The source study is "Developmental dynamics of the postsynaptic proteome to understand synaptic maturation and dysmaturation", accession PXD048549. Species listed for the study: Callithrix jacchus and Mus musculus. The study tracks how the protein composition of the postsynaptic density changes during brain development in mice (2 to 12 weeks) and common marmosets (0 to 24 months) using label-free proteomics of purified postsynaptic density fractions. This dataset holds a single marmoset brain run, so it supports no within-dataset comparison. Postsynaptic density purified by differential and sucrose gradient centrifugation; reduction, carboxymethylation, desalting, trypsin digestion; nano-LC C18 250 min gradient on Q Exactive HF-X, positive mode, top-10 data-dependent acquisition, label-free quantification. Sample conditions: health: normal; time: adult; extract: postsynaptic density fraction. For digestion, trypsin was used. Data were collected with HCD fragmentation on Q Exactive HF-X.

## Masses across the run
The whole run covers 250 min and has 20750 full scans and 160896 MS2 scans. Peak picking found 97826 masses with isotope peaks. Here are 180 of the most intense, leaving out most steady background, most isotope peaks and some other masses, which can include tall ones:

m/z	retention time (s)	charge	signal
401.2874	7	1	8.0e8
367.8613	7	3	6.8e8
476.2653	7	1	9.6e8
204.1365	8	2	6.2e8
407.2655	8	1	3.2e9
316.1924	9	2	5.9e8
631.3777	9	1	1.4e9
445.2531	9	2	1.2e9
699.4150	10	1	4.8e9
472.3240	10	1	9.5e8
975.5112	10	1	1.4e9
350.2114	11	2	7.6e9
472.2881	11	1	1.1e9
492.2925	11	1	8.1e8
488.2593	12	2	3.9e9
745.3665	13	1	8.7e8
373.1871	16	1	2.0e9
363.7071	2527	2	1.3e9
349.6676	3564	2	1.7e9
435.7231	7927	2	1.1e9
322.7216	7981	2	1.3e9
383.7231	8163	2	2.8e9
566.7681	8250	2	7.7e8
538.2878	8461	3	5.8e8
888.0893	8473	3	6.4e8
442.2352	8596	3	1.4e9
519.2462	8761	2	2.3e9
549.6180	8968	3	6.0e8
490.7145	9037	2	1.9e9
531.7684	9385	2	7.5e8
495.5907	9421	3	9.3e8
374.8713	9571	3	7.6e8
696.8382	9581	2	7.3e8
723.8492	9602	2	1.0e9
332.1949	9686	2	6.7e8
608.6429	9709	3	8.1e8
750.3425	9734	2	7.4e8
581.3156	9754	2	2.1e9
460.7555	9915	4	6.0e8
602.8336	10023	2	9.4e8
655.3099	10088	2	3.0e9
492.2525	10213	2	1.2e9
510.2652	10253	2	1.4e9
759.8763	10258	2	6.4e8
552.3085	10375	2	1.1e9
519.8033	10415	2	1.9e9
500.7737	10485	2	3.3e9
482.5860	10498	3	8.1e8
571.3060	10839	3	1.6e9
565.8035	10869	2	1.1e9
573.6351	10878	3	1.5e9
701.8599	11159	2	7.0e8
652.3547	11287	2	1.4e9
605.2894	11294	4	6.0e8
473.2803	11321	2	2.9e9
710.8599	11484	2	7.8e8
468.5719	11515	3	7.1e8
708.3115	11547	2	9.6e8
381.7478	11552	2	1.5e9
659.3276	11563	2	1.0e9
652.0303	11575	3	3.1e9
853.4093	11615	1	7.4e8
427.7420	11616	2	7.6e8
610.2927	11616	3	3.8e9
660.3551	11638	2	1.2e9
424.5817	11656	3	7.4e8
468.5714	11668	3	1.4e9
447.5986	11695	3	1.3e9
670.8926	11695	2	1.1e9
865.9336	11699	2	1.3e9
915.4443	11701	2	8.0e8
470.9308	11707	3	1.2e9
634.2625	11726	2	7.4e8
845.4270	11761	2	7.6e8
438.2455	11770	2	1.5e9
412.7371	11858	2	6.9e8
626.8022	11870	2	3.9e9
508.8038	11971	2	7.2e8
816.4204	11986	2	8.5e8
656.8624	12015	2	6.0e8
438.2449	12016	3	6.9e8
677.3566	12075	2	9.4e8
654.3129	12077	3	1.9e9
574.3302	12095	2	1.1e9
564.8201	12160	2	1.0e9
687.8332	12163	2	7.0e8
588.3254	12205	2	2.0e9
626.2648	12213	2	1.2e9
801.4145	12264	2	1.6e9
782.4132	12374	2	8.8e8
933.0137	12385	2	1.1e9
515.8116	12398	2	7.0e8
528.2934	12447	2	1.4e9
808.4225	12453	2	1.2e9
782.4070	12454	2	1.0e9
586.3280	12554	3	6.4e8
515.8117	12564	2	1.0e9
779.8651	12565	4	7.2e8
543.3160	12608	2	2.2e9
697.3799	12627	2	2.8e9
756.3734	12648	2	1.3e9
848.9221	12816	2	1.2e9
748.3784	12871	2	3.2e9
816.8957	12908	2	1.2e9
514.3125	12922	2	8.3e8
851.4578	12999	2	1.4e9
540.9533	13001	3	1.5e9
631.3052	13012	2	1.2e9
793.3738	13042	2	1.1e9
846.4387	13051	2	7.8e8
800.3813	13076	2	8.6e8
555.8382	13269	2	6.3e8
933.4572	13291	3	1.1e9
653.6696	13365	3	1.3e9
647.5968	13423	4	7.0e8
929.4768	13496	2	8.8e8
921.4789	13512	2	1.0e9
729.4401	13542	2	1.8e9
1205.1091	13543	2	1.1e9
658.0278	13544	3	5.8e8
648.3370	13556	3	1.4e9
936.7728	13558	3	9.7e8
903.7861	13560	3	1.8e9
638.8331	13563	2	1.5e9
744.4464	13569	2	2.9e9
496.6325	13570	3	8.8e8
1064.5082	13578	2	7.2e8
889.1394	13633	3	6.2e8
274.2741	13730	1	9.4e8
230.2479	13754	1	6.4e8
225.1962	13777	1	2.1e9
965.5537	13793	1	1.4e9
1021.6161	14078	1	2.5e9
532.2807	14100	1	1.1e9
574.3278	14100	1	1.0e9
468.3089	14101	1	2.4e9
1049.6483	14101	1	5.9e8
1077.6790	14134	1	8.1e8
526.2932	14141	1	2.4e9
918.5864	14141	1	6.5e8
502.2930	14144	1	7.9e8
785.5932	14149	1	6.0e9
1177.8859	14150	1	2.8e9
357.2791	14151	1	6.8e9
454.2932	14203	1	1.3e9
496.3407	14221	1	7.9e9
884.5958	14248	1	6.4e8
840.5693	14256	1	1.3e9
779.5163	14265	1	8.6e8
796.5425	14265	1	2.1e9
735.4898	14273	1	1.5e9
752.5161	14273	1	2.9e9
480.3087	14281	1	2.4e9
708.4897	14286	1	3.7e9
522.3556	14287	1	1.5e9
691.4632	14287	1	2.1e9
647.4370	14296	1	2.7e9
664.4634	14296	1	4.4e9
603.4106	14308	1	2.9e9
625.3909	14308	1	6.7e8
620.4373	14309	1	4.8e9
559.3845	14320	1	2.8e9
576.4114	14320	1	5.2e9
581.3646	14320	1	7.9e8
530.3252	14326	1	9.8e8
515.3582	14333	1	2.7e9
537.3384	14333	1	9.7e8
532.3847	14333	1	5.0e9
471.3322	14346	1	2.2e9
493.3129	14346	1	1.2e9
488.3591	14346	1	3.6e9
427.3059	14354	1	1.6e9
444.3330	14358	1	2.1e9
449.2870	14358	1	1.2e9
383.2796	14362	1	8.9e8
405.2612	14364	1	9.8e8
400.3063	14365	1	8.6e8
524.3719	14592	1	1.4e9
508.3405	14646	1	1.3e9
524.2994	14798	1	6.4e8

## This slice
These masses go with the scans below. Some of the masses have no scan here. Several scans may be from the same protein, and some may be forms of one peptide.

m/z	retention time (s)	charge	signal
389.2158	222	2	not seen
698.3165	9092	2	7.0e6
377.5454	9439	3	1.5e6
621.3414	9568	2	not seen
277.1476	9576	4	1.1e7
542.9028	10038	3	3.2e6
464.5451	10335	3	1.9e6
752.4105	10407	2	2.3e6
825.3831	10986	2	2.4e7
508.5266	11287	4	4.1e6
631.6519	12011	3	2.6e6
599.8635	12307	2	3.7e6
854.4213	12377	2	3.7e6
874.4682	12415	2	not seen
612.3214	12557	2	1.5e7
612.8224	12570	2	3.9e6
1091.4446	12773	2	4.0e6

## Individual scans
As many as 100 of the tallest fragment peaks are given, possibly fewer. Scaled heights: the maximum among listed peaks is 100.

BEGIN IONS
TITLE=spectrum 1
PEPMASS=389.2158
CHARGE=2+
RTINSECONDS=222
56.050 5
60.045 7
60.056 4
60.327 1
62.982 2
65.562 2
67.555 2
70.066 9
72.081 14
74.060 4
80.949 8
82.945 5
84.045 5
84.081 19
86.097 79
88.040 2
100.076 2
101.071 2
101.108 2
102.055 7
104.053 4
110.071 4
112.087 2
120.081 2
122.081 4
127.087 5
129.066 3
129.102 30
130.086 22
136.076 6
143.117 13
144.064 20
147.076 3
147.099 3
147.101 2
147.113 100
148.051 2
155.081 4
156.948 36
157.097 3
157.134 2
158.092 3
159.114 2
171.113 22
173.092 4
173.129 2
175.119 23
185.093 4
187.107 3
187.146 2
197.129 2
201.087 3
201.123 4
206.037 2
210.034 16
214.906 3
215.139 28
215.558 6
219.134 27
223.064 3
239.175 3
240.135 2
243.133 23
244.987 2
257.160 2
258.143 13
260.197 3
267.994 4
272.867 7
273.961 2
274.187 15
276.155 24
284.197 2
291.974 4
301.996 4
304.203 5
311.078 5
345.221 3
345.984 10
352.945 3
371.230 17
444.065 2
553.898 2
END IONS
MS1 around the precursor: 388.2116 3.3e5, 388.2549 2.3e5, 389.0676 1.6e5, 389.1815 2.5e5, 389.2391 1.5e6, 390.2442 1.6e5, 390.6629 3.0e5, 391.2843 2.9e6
Identified fragments: no ion series assigned
Candidates, best first: no confident match

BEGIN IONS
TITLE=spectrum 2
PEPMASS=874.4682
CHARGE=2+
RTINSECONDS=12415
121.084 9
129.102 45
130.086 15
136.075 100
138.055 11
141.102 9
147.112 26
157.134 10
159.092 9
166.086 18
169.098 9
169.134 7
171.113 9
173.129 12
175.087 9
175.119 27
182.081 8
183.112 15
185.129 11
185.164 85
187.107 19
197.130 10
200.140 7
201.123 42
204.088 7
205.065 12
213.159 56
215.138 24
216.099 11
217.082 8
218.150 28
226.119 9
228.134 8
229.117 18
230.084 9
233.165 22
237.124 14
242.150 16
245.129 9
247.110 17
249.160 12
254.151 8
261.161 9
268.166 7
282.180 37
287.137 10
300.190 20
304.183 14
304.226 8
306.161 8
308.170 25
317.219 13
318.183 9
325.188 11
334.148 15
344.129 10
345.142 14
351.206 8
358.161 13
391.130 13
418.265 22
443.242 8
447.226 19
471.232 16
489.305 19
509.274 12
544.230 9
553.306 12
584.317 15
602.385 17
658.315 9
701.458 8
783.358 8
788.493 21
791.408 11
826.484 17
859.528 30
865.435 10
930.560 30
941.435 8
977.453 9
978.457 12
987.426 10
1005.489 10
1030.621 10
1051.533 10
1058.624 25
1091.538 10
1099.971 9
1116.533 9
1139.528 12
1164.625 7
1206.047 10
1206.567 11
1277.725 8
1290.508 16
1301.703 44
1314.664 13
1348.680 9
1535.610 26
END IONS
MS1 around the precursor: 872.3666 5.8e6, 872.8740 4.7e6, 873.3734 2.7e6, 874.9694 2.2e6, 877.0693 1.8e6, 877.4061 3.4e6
Identified fragments: 147.112 is y1 +K; 218.150 is y2 +A; 317.219 is y3 +V; 418.265 is y4 +T; 489.305 is y5 +A; 602.385 is y6 +L; 701.458 is y7 +V; 788.493 is y8 +S; 859.528 is y9 +A; 930.560 is y10 +A; 1058.624 is y11 +Q; 1301.703 is y14 +GGE; 201.123 is b2 +IS; 300.190 is b3 +V; 447.226 is b4 +M[Oxidation]; 129.102 is y1-H2O; 130.086 is y1-NH3; 200.140 is y2-H2O; 183.112 is b2-H2O; 282.180 is b3-H2O; 173.129 is a2; 391.130 is internal-M[Oxidation]GGE
Candidates, best first:
- ISVM[Oxidation]GGEQAASVLATVAK [99%]

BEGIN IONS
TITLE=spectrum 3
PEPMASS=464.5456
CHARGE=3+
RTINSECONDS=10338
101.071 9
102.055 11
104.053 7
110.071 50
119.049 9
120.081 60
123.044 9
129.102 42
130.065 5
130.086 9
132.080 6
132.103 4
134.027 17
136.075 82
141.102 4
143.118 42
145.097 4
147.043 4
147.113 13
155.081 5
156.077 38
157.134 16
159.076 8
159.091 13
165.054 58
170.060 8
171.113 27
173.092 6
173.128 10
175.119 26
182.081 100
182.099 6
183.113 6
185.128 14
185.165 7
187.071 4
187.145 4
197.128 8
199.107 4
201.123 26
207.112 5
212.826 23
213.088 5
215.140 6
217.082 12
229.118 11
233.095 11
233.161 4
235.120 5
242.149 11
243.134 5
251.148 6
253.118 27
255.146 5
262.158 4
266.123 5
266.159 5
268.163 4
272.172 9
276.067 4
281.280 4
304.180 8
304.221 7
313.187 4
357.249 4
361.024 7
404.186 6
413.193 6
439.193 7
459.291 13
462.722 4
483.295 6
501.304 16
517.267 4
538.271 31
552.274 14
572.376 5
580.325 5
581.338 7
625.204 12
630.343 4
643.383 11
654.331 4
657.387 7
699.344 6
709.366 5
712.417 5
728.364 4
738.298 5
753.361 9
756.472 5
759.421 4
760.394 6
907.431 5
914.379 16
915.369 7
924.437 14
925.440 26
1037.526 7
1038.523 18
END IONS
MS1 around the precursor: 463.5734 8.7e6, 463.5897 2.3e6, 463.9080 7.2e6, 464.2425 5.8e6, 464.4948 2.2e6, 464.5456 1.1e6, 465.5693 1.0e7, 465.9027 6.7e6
Identified fragments: 175.119 is y1 +R; 625.204 is y4 +C[Carboxymethyl]C[Carboxymethyl]Q; 738.298 is y5 +L; 266.123 is b3 +GAH; 413.193 is b4 +F; 654.331 is b6 +IQ; 101.071 is a2; 110.071 is immonium H; 120.081 is immonium F
Candidates, best first:
- GAHFIQLC[Carboxymethyl]C[Carboxymethyl]QR [90%]
Likely interfering peptide: KTTGLVGLAVC[Carboxymethyl]NTPHER, 4+, precursor 464.24. Ions: 501.304 is b5; 538.271 is y4; 657.387 is b7; 753.361 is y6; 914.379 is y7

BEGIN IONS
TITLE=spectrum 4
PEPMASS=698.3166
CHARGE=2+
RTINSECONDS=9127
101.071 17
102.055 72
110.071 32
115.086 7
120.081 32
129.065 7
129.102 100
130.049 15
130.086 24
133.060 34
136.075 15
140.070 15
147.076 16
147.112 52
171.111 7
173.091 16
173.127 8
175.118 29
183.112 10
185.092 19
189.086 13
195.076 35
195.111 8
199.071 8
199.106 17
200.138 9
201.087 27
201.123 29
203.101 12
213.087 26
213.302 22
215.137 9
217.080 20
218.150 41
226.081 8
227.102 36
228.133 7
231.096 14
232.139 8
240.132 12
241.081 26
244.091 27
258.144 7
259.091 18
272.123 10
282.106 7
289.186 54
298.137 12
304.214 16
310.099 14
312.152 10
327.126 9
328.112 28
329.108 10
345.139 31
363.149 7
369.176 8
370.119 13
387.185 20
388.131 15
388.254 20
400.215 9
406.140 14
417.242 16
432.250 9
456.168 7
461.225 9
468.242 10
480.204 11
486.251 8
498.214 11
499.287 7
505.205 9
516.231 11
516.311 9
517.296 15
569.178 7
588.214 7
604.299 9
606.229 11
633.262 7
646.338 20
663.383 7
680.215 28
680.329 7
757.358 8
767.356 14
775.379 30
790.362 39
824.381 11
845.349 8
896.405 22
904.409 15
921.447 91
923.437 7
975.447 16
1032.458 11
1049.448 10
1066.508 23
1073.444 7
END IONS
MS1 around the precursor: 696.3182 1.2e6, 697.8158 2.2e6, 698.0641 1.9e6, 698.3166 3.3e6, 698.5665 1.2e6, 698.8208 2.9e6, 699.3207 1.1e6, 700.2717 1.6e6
Identified fragments: 147.112 is y1 +K; 218.150 is y2 +A; 289.186 is y3 +A; 417.242 is y4 +Q; 516.311 is y5 +V; 663.383 is y6 +F; 824.381 is y7 +C[Carboxymethyl]; 921.447 is y8 +P; 461.225 is y8++; 231.096 is b2 +ET; 129.102 is y1-H2O; 130.086 is y1-NH3; 200.138 is y2-H2O; 201.123 is y2-NH3; 400.215 is y4-NH3; 499.287 is y5-NH3; 904.409 is y8-NH3; 213.087 is b2-H2O; 328.112 is b3-H2O; 456.168 is b4-H2O; 102.055 is a1; 203.101 is a2; 327.126 is internal-TDQ-H2O; 345.139 is internal-TDQ; 406.140 is internal-PC[Carboxymethyl]F; 505.205 is internal-PC[Carboxymethyl]FV; 101.071 is immonium Q; 120.081 is immonium F
Candidates, best first:
- ETDQPC[Carboxymethyl]FVQAAK picked at isotope +1 [99%]

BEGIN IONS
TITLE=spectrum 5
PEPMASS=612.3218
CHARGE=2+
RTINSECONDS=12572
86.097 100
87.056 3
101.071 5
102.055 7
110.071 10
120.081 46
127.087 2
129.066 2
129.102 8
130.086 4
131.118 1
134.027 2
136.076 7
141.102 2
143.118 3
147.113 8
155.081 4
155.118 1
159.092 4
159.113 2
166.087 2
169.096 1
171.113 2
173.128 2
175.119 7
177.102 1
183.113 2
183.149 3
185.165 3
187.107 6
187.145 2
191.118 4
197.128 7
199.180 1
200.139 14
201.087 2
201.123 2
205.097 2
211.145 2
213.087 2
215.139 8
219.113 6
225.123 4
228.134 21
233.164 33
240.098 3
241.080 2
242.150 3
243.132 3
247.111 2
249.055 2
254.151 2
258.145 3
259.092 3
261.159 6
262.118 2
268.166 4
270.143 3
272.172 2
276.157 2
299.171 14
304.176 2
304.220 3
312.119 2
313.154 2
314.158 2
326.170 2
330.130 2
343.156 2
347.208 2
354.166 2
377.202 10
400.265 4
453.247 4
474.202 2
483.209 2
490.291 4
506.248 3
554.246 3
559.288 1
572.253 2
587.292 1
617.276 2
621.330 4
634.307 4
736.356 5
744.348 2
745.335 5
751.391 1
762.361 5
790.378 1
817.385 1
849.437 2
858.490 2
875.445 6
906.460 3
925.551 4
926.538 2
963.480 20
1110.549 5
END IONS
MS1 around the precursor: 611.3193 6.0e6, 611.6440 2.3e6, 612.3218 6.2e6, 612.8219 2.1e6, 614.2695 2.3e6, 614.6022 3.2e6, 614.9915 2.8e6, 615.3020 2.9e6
Identified fragments: 147.113 is y1 +K; 276.157 is y2 +E; 377.202 is y3 +T; 490.291 is y4 +L; 621.330 is y5 +M; 736.356 is y6 +D; 849.437 is y7 +L; 906.460 is y8 +G; 963.480 is y9 +G; 1110.549 is y10 +F; 261.159 is b2 +IF; 129.102 is y1-H2O; 130.086 is y1-NH3; 258.145 is y2-H2O; 233.164 is a2; 143.118 is internal-GL-CO; 171.113 is internal-GL; 177.102 is internal-FG-CO; 187.145 is internal-LT-CO; 197.128 is internal-LT-H2O; 205.097 is internal-FG; 215.139 is internal-LT; 228.134 is internal-GGL; 262.118 is internal-FGG; 86.097 is immonium L/I; 102.055 is immonium E; 120.081 is immonium F
Candidates, best first:
- IFGGLDMLTEK [99%]

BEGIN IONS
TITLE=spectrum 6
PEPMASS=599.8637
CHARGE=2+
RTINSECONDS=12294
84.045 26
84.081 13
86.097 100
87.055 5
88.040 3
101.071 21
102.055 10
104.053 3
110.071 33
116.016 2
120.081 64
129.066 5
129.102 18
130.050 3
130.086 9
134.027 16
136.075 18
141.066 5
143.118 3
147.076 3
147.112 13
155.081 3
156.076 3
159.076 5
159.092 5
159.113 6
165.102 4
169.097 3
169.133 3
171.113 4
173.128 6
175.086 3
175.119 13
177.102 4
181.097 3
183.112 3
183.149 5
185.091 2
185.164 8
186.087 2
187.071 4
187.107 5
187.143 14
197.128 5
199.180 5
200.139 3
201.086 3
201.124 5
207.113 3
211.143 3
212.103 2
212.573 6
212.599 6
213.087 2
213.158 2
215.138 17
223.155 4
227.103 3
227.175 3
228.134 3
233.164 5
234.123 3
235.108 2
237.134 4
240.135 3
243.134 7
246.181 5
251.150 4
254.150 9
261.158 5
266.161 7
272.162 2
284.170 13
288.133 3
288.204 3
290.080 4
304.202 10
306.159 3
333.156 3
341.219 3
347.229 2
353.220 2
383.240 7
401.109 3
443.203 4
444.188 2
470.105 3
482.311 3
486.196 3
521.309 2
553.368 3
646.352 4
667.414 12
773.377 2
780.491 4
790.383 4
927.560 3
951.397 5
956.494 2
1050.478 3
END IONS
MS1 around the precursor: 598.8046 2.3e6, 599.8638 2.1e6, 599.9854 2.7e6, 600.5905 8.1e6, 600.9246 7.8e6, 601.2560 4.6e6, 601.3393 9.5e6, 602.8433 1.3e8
Identified fragments: 147.112 is y1 +K; 246.181 is y2 +V; 553.368 is y5 +PPL; 667.414 is y7 +GG; 780.491 is y8 +L; 927.560 is y9 +F; 159.076 is b2 +GT; 272.162 is b3 +I; 646.352 is b7; 129.102 is y1-H2O; 130.086 is y1-NH3; 141.066 is b2-H2O; 254.150 is b3-H2O; 212.103 is internal-GGP; 228.134 is internal-LGG; 84.081 is immonium K-NH3; 86.097 is immonium L/I; 120.081 is immonium F
Candidates, best first:
- GTIFLGGPPLVK [99%]

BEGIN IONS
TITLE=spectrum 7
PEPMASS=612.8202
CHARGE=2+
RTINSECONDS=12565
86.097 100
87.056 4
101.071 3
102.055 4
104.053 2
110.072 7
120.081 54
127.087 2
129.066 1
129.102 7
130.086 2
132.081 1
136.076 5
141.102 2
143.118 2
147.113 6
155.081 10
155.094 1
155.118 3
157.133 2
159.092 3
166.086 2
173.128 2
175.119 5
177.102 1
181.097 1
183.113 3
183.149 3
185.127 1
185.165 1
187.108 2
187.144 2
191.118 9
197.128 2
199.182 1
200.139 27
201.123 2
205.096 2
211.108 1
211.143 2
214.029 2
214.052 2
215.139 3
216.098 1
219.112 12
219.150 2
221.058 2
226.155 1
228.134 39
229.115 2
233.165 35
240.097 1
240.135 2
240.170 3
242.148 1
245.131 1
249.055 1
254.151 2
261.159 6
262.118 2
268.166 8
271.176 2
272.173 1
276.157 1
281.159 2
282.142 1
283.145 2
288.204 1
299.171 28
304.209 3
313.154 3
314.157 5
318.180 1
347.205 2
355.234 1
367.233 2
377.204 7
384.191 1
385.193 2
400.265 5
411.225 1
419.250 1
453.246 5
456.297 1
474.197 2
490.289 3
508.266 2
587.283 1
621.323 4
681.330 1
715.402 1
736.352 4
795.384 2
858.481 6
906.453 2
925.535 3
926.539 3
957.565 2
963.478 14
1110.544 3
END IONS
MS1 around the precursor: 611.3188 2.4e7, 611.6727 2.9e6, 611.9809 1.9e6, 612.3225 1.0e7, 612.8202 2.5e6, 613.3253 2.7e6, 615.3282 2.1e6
Identified fragments: 147.113 is y1 +K; 276.157 is y2 +E; 377.204 is y3 +T; 490.289 is y4 +L; 621.323 is y5 +M; 736.352 is y6 +D; 906.453 is y8 +GL; 963.478 is y9 +G; 1110.544 is y10 +F; 261.159 is b2 +IF; 318.180 is b3 +G; 129.102 is y1-H2O; 130.086 is y1-NH3; 233.165 is a2; 177.102 is internal-FG-CO; 187.144 is internal-LT-CO; 197.128 is internal-LT-H2O; 205.096 is internal-FG; 215.139 is internal-LT; 228.134 is internal-GGL; 245.131 is internal-ML; 262.118 is internal-FGG; 86.097 is immonium L/I; 102.055 is immonium E; 104.053 is immonium M; 120.081 is immonium F
Candidates, best first:
- IFGGLDMLTEK picked at isotope +1 [95%]

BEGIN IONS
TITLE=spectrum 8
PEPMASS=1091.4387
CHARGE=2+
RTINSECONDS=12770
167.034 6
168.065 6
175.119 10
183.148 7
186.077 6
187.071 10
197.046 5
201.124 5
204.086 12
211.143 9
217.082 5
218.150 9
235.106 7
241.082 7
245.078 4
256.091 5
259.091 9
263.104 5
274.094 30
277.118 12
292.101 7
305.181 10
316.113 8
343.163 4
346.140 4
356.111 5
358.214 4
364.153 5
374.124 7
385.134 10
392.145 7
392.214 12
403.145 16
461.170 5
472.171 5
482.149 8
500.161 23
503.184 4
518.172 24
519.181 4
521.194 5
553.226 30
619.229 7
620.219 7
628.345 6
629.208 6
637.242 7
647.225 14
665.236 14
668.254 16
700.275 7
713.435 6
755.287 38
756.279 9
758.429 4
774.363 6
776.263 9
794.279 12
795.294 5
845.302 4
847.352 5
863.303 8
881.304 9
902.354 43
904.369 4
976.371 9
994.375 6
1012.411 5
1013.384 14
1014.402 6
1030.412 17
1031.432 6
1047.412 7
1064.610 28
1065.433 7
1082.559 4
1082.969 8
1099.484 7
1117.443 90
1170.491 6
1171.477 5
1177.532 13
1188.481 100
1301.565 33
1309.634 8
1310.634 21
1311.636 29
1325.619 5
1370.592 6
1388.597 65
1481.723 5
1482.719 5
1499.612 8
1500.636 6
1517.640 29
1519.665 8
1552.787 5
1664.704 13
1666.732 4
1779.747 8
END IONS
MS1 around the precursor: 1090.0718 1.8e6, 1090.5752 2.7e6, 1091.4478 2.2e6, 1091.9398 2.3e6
Identified fragments: 218.150 is y2 +AK; 305.181 is y3 +S; 392.214 is y4 +S; 553.226 is y5 +C[Carboxymethyl]; 668.254 is y6 +D; 755.287 is y7 +S; 902.354 is y8 +F; 1030.412 is y9 +Q; 1117.443 is y10 +S; 1188.481 is y11 +A; 1301.565 is y12 +L; 1388.597 is y13 +S; 1517.640 is y14 +E; 1664.704 is y15 +F; 1779.747 is y16 +D; 403.145 is b4; 518.172 is b5 +D; 665.236 is b6 +F; 794.279 is b7 +E; 1065.433 is b10 +SLA; 201.124 is y2-NH3; 1013.384 is y9-NH3; 1370.592 is y13-H2O; 256.091 is b3-H2O; 385.134 is b4-H2O; 500.161 is b5-H2O; 647.225 is b6-H2O; 863.303 is b8-H2O; 637.242 is a6; 187.071 is internal-GE; 217.082 is internal-ES; 235.106 is internal-FS; 241.082 is internal-EE-H2O; 245.078 is internal-ED; 259.091 is internal-EE; 263.104 is internal-DF; 277.118 is internal-FE; 316.113 is internal-GEE; 392.145 is internal-EDF
Candidates, best first:
- SGEEDFESLASQFSDC[Carboxymethyl]SSAK [99%]

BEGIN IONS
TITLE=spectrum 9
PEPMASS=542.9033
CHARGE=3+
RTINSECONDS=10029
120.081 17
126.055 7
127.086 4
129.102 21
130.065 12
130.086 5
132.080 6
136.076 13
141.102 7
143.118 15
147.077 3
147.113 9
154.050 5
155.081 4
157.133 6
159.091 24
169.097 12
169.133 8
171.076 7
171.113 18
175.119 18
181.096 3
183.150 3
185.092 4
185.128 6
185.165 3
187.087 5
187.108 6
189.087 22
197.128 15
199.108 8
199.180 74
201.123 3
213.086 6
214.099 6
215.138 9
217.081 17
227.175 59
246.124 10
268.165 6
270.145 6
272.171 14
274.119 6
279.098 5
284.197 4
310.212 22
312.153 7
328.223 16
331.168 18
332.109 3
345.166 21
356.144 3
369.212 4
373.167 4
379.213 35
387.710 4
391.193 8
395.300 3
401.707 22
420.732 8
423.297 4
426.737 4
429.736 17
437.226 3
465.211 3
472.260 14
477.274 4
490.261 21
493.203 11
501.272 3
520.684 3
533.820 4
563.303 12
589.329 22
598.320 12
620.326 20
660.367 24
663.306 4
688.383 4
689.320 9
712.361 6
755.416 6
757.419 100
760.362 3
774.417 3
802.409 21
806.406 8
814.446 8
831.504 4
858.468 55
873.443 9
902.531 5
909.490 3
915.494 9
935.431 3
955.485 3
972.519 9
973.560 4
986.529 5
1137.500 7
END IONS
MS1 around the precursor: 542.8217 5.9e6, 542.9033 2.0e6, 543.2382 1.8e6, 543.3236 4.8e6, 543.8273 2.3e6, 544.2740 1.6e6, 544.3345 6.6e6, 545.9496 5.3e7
Identified fragments: 175.119 is y1 +R; 272.171 is y2 +P; 563.303 is y5 +PGH; 620.326 is y6 +G; 806.406 is y7 +W; 1137.500 is y10 +SDE; 217.081 is b2 +SE; 189.087 is a2; 159.091 is immonium W
Candidates, best first:
- SESWSDEWGPGHPR [90%]
Likely interfering peptide: LITPAVVSER, 2+, precursor 542.82. Ions: 227.175 is b2; 328.223 is b3; 391.193 is y3; 490.261 is y4; 589.329 is y5; 660.367 is y6; 757.419 is y7; 858.468 is y8

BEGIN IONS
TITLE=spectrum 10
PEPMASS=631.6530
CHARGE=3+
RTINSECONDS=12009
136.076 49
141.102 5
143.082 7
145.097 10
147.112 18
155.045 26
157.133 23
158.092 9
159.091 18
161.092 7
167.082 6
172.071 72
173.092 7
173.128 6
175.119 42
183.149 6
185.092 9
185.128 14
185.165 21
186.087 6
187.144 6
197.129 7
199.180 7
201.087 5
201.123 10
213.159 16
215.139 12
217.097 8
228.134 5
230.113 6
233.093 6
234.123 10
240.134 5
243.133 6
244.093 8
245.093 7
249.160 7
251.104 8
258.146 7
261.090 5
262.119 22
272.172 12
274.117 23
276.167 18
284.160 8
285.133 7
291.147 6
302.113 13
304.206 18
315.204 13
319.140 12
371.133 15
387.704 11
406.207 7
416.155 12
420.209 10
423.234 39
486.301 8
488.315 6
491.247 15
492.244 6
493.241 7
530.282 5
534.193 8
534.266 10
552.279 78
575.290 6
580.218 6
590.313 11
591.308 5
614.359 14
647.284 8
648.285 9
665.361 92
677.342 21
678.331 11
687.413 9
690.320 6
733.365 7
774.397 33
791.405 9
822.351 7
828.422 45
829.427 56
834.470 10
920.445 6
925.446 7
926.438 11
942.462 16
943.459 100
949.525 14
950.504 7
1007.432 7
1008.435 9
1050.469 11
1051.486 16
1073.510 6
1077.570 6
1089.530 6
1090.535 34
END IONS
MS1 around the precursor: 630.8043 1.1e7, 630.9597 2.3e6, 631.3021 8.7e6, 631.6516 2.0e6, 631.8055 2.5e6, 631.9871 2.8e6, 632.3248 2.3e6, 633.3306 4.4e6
Identified fragments: 147.112 is y1 +K; 420.209 is y4 +GSE; 491.247 is y5 +A; 590.313 is y6 +V; 677.342 is y7 +S; 774.397 is y8 +P; 387.704 is y8++; 733.365 is b6; 258.146 is y2-H2O; 173.092 is y3-H2O++; 284.160 is b3-H2O; 943.459 is b8-H2O; 161.092 is a2
Candidates, best first:
- STLFHFVEGTPSVAGSEK [90%]

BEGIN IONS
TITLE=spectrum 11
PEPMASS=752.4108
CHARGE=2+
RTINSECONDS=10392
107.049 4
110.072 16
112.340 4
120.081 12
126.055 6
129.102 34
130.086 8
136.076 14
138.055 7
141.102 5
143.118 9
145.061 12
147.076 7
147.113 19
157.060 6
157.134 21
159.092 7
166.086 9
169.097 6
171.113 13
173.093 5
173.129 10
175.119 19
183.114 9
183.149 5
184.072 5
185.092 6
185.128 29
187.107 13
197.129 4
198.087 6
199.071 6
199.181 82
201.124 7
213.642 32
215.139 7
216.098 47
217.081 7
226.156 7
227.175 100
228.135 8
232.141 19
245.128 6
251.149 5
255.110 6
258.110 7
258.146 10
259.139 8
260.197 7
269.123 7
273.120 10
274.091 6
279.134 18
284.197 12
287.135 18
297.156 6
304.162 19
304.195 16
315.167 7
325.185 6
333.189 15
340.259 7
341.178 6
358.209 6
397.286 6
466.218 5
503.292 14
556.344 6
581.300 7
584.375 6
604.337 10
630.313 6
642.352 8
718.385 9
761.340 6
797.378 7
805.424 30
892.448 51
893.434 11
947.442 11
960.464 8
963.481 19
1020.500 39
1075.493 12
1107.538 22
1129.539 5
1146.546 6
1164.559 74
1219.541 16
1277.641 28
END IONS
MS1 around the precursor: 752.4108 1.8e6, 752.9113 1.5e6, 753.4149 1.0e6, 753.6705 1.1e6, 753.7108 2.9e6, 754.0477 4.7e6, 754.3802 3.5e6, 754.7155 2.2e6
Identified fragments: 175.119 is y1 +R; 232.141 is y2 +G; 333.189 is y3 +T; 503.292 is y5 +GL; 604.337 is y6 +T; 718.385 is y7 +N; 805.424 is y8 +S; 892.448 is y9 +S; 963.481 is y10 +A; 1020.500 is y11 +G; 1107.538 is y12 +S; 1164.559 is y13 +G; 1277.641 is y14 +L; 227.175 is b2 +IL; 340.259 is b3 +L; 397.286 is b4 +G; 1146.546 is y13-H2O; 630.313 is y14-H2O++; 199.181 is a2; 143.118 is internal-LG-CO; 145.061 is internal-GS; 171.113 is internal-LG; 197.129 is internal-LT-H2O; 198.087 is internal-NT-H2O; 215.139 is internal-LT; 216.098 is internal-NT; 255.110 is internal-NTG-H2O; 258.146 is internal-LGS; 273.120 is internal-NTG; 284.197 is internal-LLG; 315.167 is internal-LGSG
Candidates, best first:
- ILLGSGASSNTGLTGR [99%]

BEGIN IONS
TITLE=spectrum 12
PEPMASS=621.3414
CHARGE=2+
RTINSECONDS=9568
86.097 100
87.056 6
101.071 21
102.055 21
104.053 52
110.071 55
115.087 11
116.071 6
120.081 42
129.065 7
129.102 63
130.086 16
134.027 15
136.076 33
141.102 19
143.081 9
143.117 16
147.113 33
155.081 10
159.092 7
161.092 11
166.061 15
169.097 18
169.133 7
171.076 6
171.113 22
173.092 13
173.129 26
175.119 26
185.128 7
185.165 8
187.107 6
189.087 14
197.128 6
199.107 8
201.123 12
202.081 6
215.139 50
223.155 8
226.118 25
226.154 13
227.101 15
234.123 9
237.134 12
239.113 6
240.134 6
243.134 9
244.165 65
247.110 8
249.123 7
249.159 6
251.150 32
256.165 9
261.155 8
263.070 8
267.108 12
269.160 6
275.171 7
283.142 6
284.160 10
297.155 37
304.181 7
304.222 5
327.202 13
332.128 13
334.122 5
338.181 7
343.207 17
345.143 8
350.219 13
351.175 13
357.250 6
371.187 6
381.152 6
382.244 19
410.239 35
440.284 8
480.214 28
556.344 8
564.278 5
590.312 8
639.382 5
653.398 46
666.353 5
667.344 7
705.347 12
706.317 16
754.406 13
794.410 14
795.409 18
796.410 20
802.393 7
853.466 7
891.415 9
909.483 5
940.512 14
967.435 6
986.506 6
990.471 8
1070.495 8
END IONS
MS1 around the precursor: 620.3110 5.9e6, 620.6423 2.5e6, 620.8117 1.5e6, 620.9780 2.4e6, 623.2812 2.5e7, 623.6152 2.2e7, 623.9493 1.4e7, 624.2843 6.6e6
Identified fragments: 147.113 is y1 +K; 244.165 is y2 +P; 440.284 is y4 +PV; 639.382 is y6 +QA; 754.406 is y7 +D; 940.512 is y9 +SV; 189.087 is b2 +TS; 802.393 is b8; 129.102 is y1-H2O; 130.086 is y1-NH3; 226.154 is y2-H2O; 171.076 is b2-H2O; 284.160 is b3-H2O; 371.187 is b4-H2O; 161.092 is a2; 86.097 is immonium L/I; 101.071 is immonium Q
Candidates, best first:
- TSLSVDQAPVPK [99%]

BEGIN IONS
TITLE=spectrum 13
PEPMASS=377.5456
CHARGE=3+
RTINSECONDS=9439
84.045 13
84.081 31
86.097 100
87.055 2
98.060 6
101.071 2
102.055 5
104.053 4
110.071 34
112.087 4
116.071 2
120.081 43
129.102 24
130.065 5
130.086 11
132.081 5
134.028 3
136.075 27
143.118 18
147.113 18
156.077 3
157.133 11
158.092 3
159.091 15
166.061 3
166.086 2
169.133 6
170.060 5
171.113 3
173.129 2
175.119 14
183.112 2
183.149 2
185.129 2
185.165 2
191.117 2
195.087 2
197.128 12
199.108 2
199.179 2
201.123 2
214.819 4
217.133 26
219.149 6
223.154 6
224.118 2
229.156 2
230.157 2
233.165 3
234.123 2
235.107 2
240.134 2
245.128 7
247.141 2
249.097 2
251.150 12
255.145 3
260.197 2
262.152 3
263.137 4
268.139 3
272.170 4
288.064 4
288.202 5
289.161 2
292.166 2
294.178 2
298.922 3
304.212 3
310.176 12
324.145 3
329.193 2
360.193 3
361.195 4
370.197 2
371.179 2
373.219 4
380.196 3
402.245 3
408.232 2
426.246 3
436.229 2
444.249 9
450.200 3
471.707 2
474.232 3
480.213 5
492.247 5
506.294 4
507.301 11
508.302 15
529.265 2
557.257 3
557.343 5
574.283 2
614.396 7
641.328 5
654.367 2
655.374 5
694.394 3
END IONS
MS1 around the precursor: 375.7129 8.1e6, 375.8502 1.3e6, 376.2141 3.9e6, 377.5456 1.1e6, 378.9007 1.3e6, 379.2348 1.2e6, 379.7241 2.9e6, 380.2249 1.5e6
Identified fragments: 175.119 is y1 +R; 272.170 is y2 +P; 373.219 is y3 +T; 444.249 is y4 +A; 557.343 is y5 +L; 694.394 is y6 +H; 324.145 is b2 +WH; 574.283 is b4 +LH; 158.092 is y1-NH3; 255.145 is y2-NH3; 426.246 is y4-H2O; 86.097 is immonium L/I; 110.071 is immonium H; 112.087 is immonium R-NH3; 159.091 is immonium W
Candidates, best first:
- WHLHLATPR [99%]

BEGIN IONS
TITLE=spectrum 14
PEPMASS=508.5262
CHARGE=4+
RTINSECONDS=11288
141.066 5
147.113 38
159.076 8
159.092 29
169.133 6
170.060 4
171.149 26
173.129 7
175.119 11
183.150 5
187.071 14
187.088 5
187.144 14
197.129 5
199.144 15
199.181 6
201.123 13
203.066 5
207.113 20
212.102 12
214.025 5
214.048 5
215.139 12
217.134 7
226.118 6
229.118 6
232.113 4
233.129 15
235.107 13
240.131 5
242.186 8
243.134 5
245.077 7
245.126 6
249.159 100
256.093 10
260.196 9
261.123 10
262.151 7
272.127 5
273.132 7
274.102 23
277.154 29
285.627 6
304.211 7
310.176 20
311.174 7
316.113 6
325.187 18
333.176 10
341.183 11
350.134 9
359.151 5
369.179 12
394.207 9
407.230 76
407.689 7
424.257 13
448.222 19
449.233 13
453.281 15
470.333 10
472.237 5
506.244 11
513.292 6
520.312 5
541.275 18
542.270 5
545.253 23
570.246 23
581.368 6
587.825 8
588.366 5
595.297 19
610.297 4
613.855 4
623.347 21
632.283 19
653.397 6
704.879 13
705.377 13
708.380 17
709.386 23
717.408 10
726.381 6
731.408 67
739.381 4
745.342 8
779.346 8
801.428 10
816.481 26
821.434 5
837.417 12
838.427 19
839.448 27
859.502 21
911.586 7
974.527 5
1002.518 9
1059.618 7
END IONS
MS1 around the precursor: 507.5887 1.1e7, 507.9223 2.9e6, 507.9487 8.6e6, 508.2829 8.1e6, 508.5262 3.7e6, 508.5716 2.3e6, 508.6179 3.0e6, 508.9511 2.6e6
Identified fragments: 147.113 is y1 +K; 260.196 is y2 +I; 187.144 is y3++ +I; 470.333 is y4 +P; 911.586 is y8; 613.855 is y11++ +DEA; 187.071 is b2 +EG; 242.186 is y2-H2O; 581.368 is y5-H2O; 801.428 is y15-NH3++; 394.207 is b4-H2O; 541.275 is b5-H2O; 159.076 is a2
Candidates, best first:
- EGKPFSSADEAALKEPIIK picked at isotope +1 [90%]

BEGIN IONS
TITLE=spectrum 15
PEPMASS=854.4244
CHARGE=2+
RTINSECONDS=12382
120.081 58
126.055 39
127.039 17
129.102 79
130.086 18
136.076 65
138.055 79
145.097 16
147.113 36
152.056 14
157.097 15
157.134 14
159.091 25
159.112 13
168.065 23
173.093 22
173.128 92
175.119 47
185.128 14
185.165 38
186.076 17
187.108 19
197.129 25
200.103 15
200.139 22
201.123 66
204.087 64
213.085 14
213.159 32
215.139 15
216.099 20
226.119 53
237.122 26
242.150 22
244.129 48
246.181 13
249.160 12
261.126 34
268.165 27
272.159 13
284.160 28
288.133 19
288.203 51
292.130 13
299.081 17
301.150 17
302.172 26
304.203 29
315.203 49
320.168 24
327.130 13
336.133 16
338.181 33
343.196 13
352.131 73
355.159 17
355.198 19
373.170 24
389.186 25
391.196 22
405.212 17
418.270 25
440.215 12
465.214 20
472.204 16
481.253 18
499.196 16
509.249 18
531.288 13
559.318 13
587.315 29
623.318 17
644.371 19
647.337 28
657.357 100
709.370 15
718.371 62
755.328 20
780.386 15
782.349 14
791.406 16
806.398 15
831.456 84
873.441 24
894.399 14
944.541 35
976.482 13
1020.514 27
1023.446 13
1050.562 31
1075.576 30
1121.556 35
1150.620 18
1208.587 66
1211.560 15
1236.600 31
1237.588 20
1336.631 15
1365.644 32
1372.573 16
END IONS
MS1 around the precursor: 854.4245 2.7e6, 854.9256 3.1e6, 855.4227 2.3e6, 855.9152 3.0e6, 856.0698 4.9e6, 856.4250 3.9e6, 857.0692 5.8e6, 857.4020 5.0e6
Identified fragments: 147.113 is y1 +K; 246.181 is y2 +V; 418.270 is y4 +AT; 647.337 is y6 +ND; 718.371 is y7 +A; 831.456 is y8 +L; 944.541 is y9 +I; 1075.576 is y10 +M; 1236.600 is y11 +C[Carboxymethyl]; 1365.644 is y12 +E; 187.108 is b2 +VS; 244.129 is b3 +G; 343.196 is b4 +V; 129.102 is y1-H2O; 130.086 is y1-NH3; 226.119 is b3-H2O; 159.112 is a2; 315.203 is a4
Candidates, best first:
- VSGVEC[Carboxymethyl]MILANDATVK [90%]

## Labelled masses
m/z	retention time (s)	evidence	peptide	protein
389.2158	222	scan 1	unknown	-
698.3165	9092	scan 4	ETDQPC[Carboxymethyl]FVQAAK picked at isotope +1	TRIM46
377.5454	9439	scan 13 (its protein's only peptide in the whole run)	WHLHLATPR	Shank3 (or a close relative) (rests on one peptide)
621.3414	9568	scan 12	TSLSVDQAPVPK	JCAD
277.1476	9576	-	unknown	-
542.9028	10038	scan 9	SESWSDEWGPGHPR	JCAD
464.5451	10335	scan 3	GAHFIQLC[Carboxymethyl]C[Carboxymethyl]QR	MCCC2
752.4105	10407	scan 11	ILLGSGASSNTGLTGR	TRIM46
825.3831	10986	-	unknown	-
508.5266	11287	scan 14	EGKPFSSADEAALKEPIIK picked at isotope +1	MCCC2
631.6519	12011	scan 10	STLFHFVEGTPSVAGSEK	JCAD
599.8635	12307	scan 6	GTIFLGGPPLVK	MCCC2
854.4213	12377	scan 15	VSGVEC[Carboxymethyl]MILANDATVK	MCCC2
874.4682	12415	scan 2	ISVM[Oxidation]GGEQAASVLATVAK	MCCC2
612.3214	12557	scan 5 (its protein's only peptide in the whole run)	IFGGLDMLTEK	ANP32B (rests on one peptide)
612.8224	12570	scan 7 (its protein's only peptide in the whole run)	IFGGLDMLTEK picked at isotope +1	ANP32B (rests on one peptide)
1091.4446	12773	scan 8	SGEEDFESLASQFSDC[Carboxymethyl]SSAK	PIN1

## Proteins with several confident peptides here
- Scans 2, 3, 6, 14 and 15: 5 peptides of Methylcrotonoyl-CoA carboxylase beta chain, mitochondrial (MCCC2, U3E8F4). These scans cover residues 126-141, 237-248, 384-394, 470-487 and 493-511 of its 563 residues.
- Scans 4 and 11: 2 peptides of Tripartite motif-containing protein 46 (TRIM46, U3DZ01). These scans cover residues 372-383 and 661-676 of its 759 residues.
- Scans 9, 10 and 12: 3 peptides of Junctional cadherin 5 associated (JCAD, A0A8I3X0J7). These scans cover residues 768-779, 906-919 and 1207-1224 of its 1365 residues.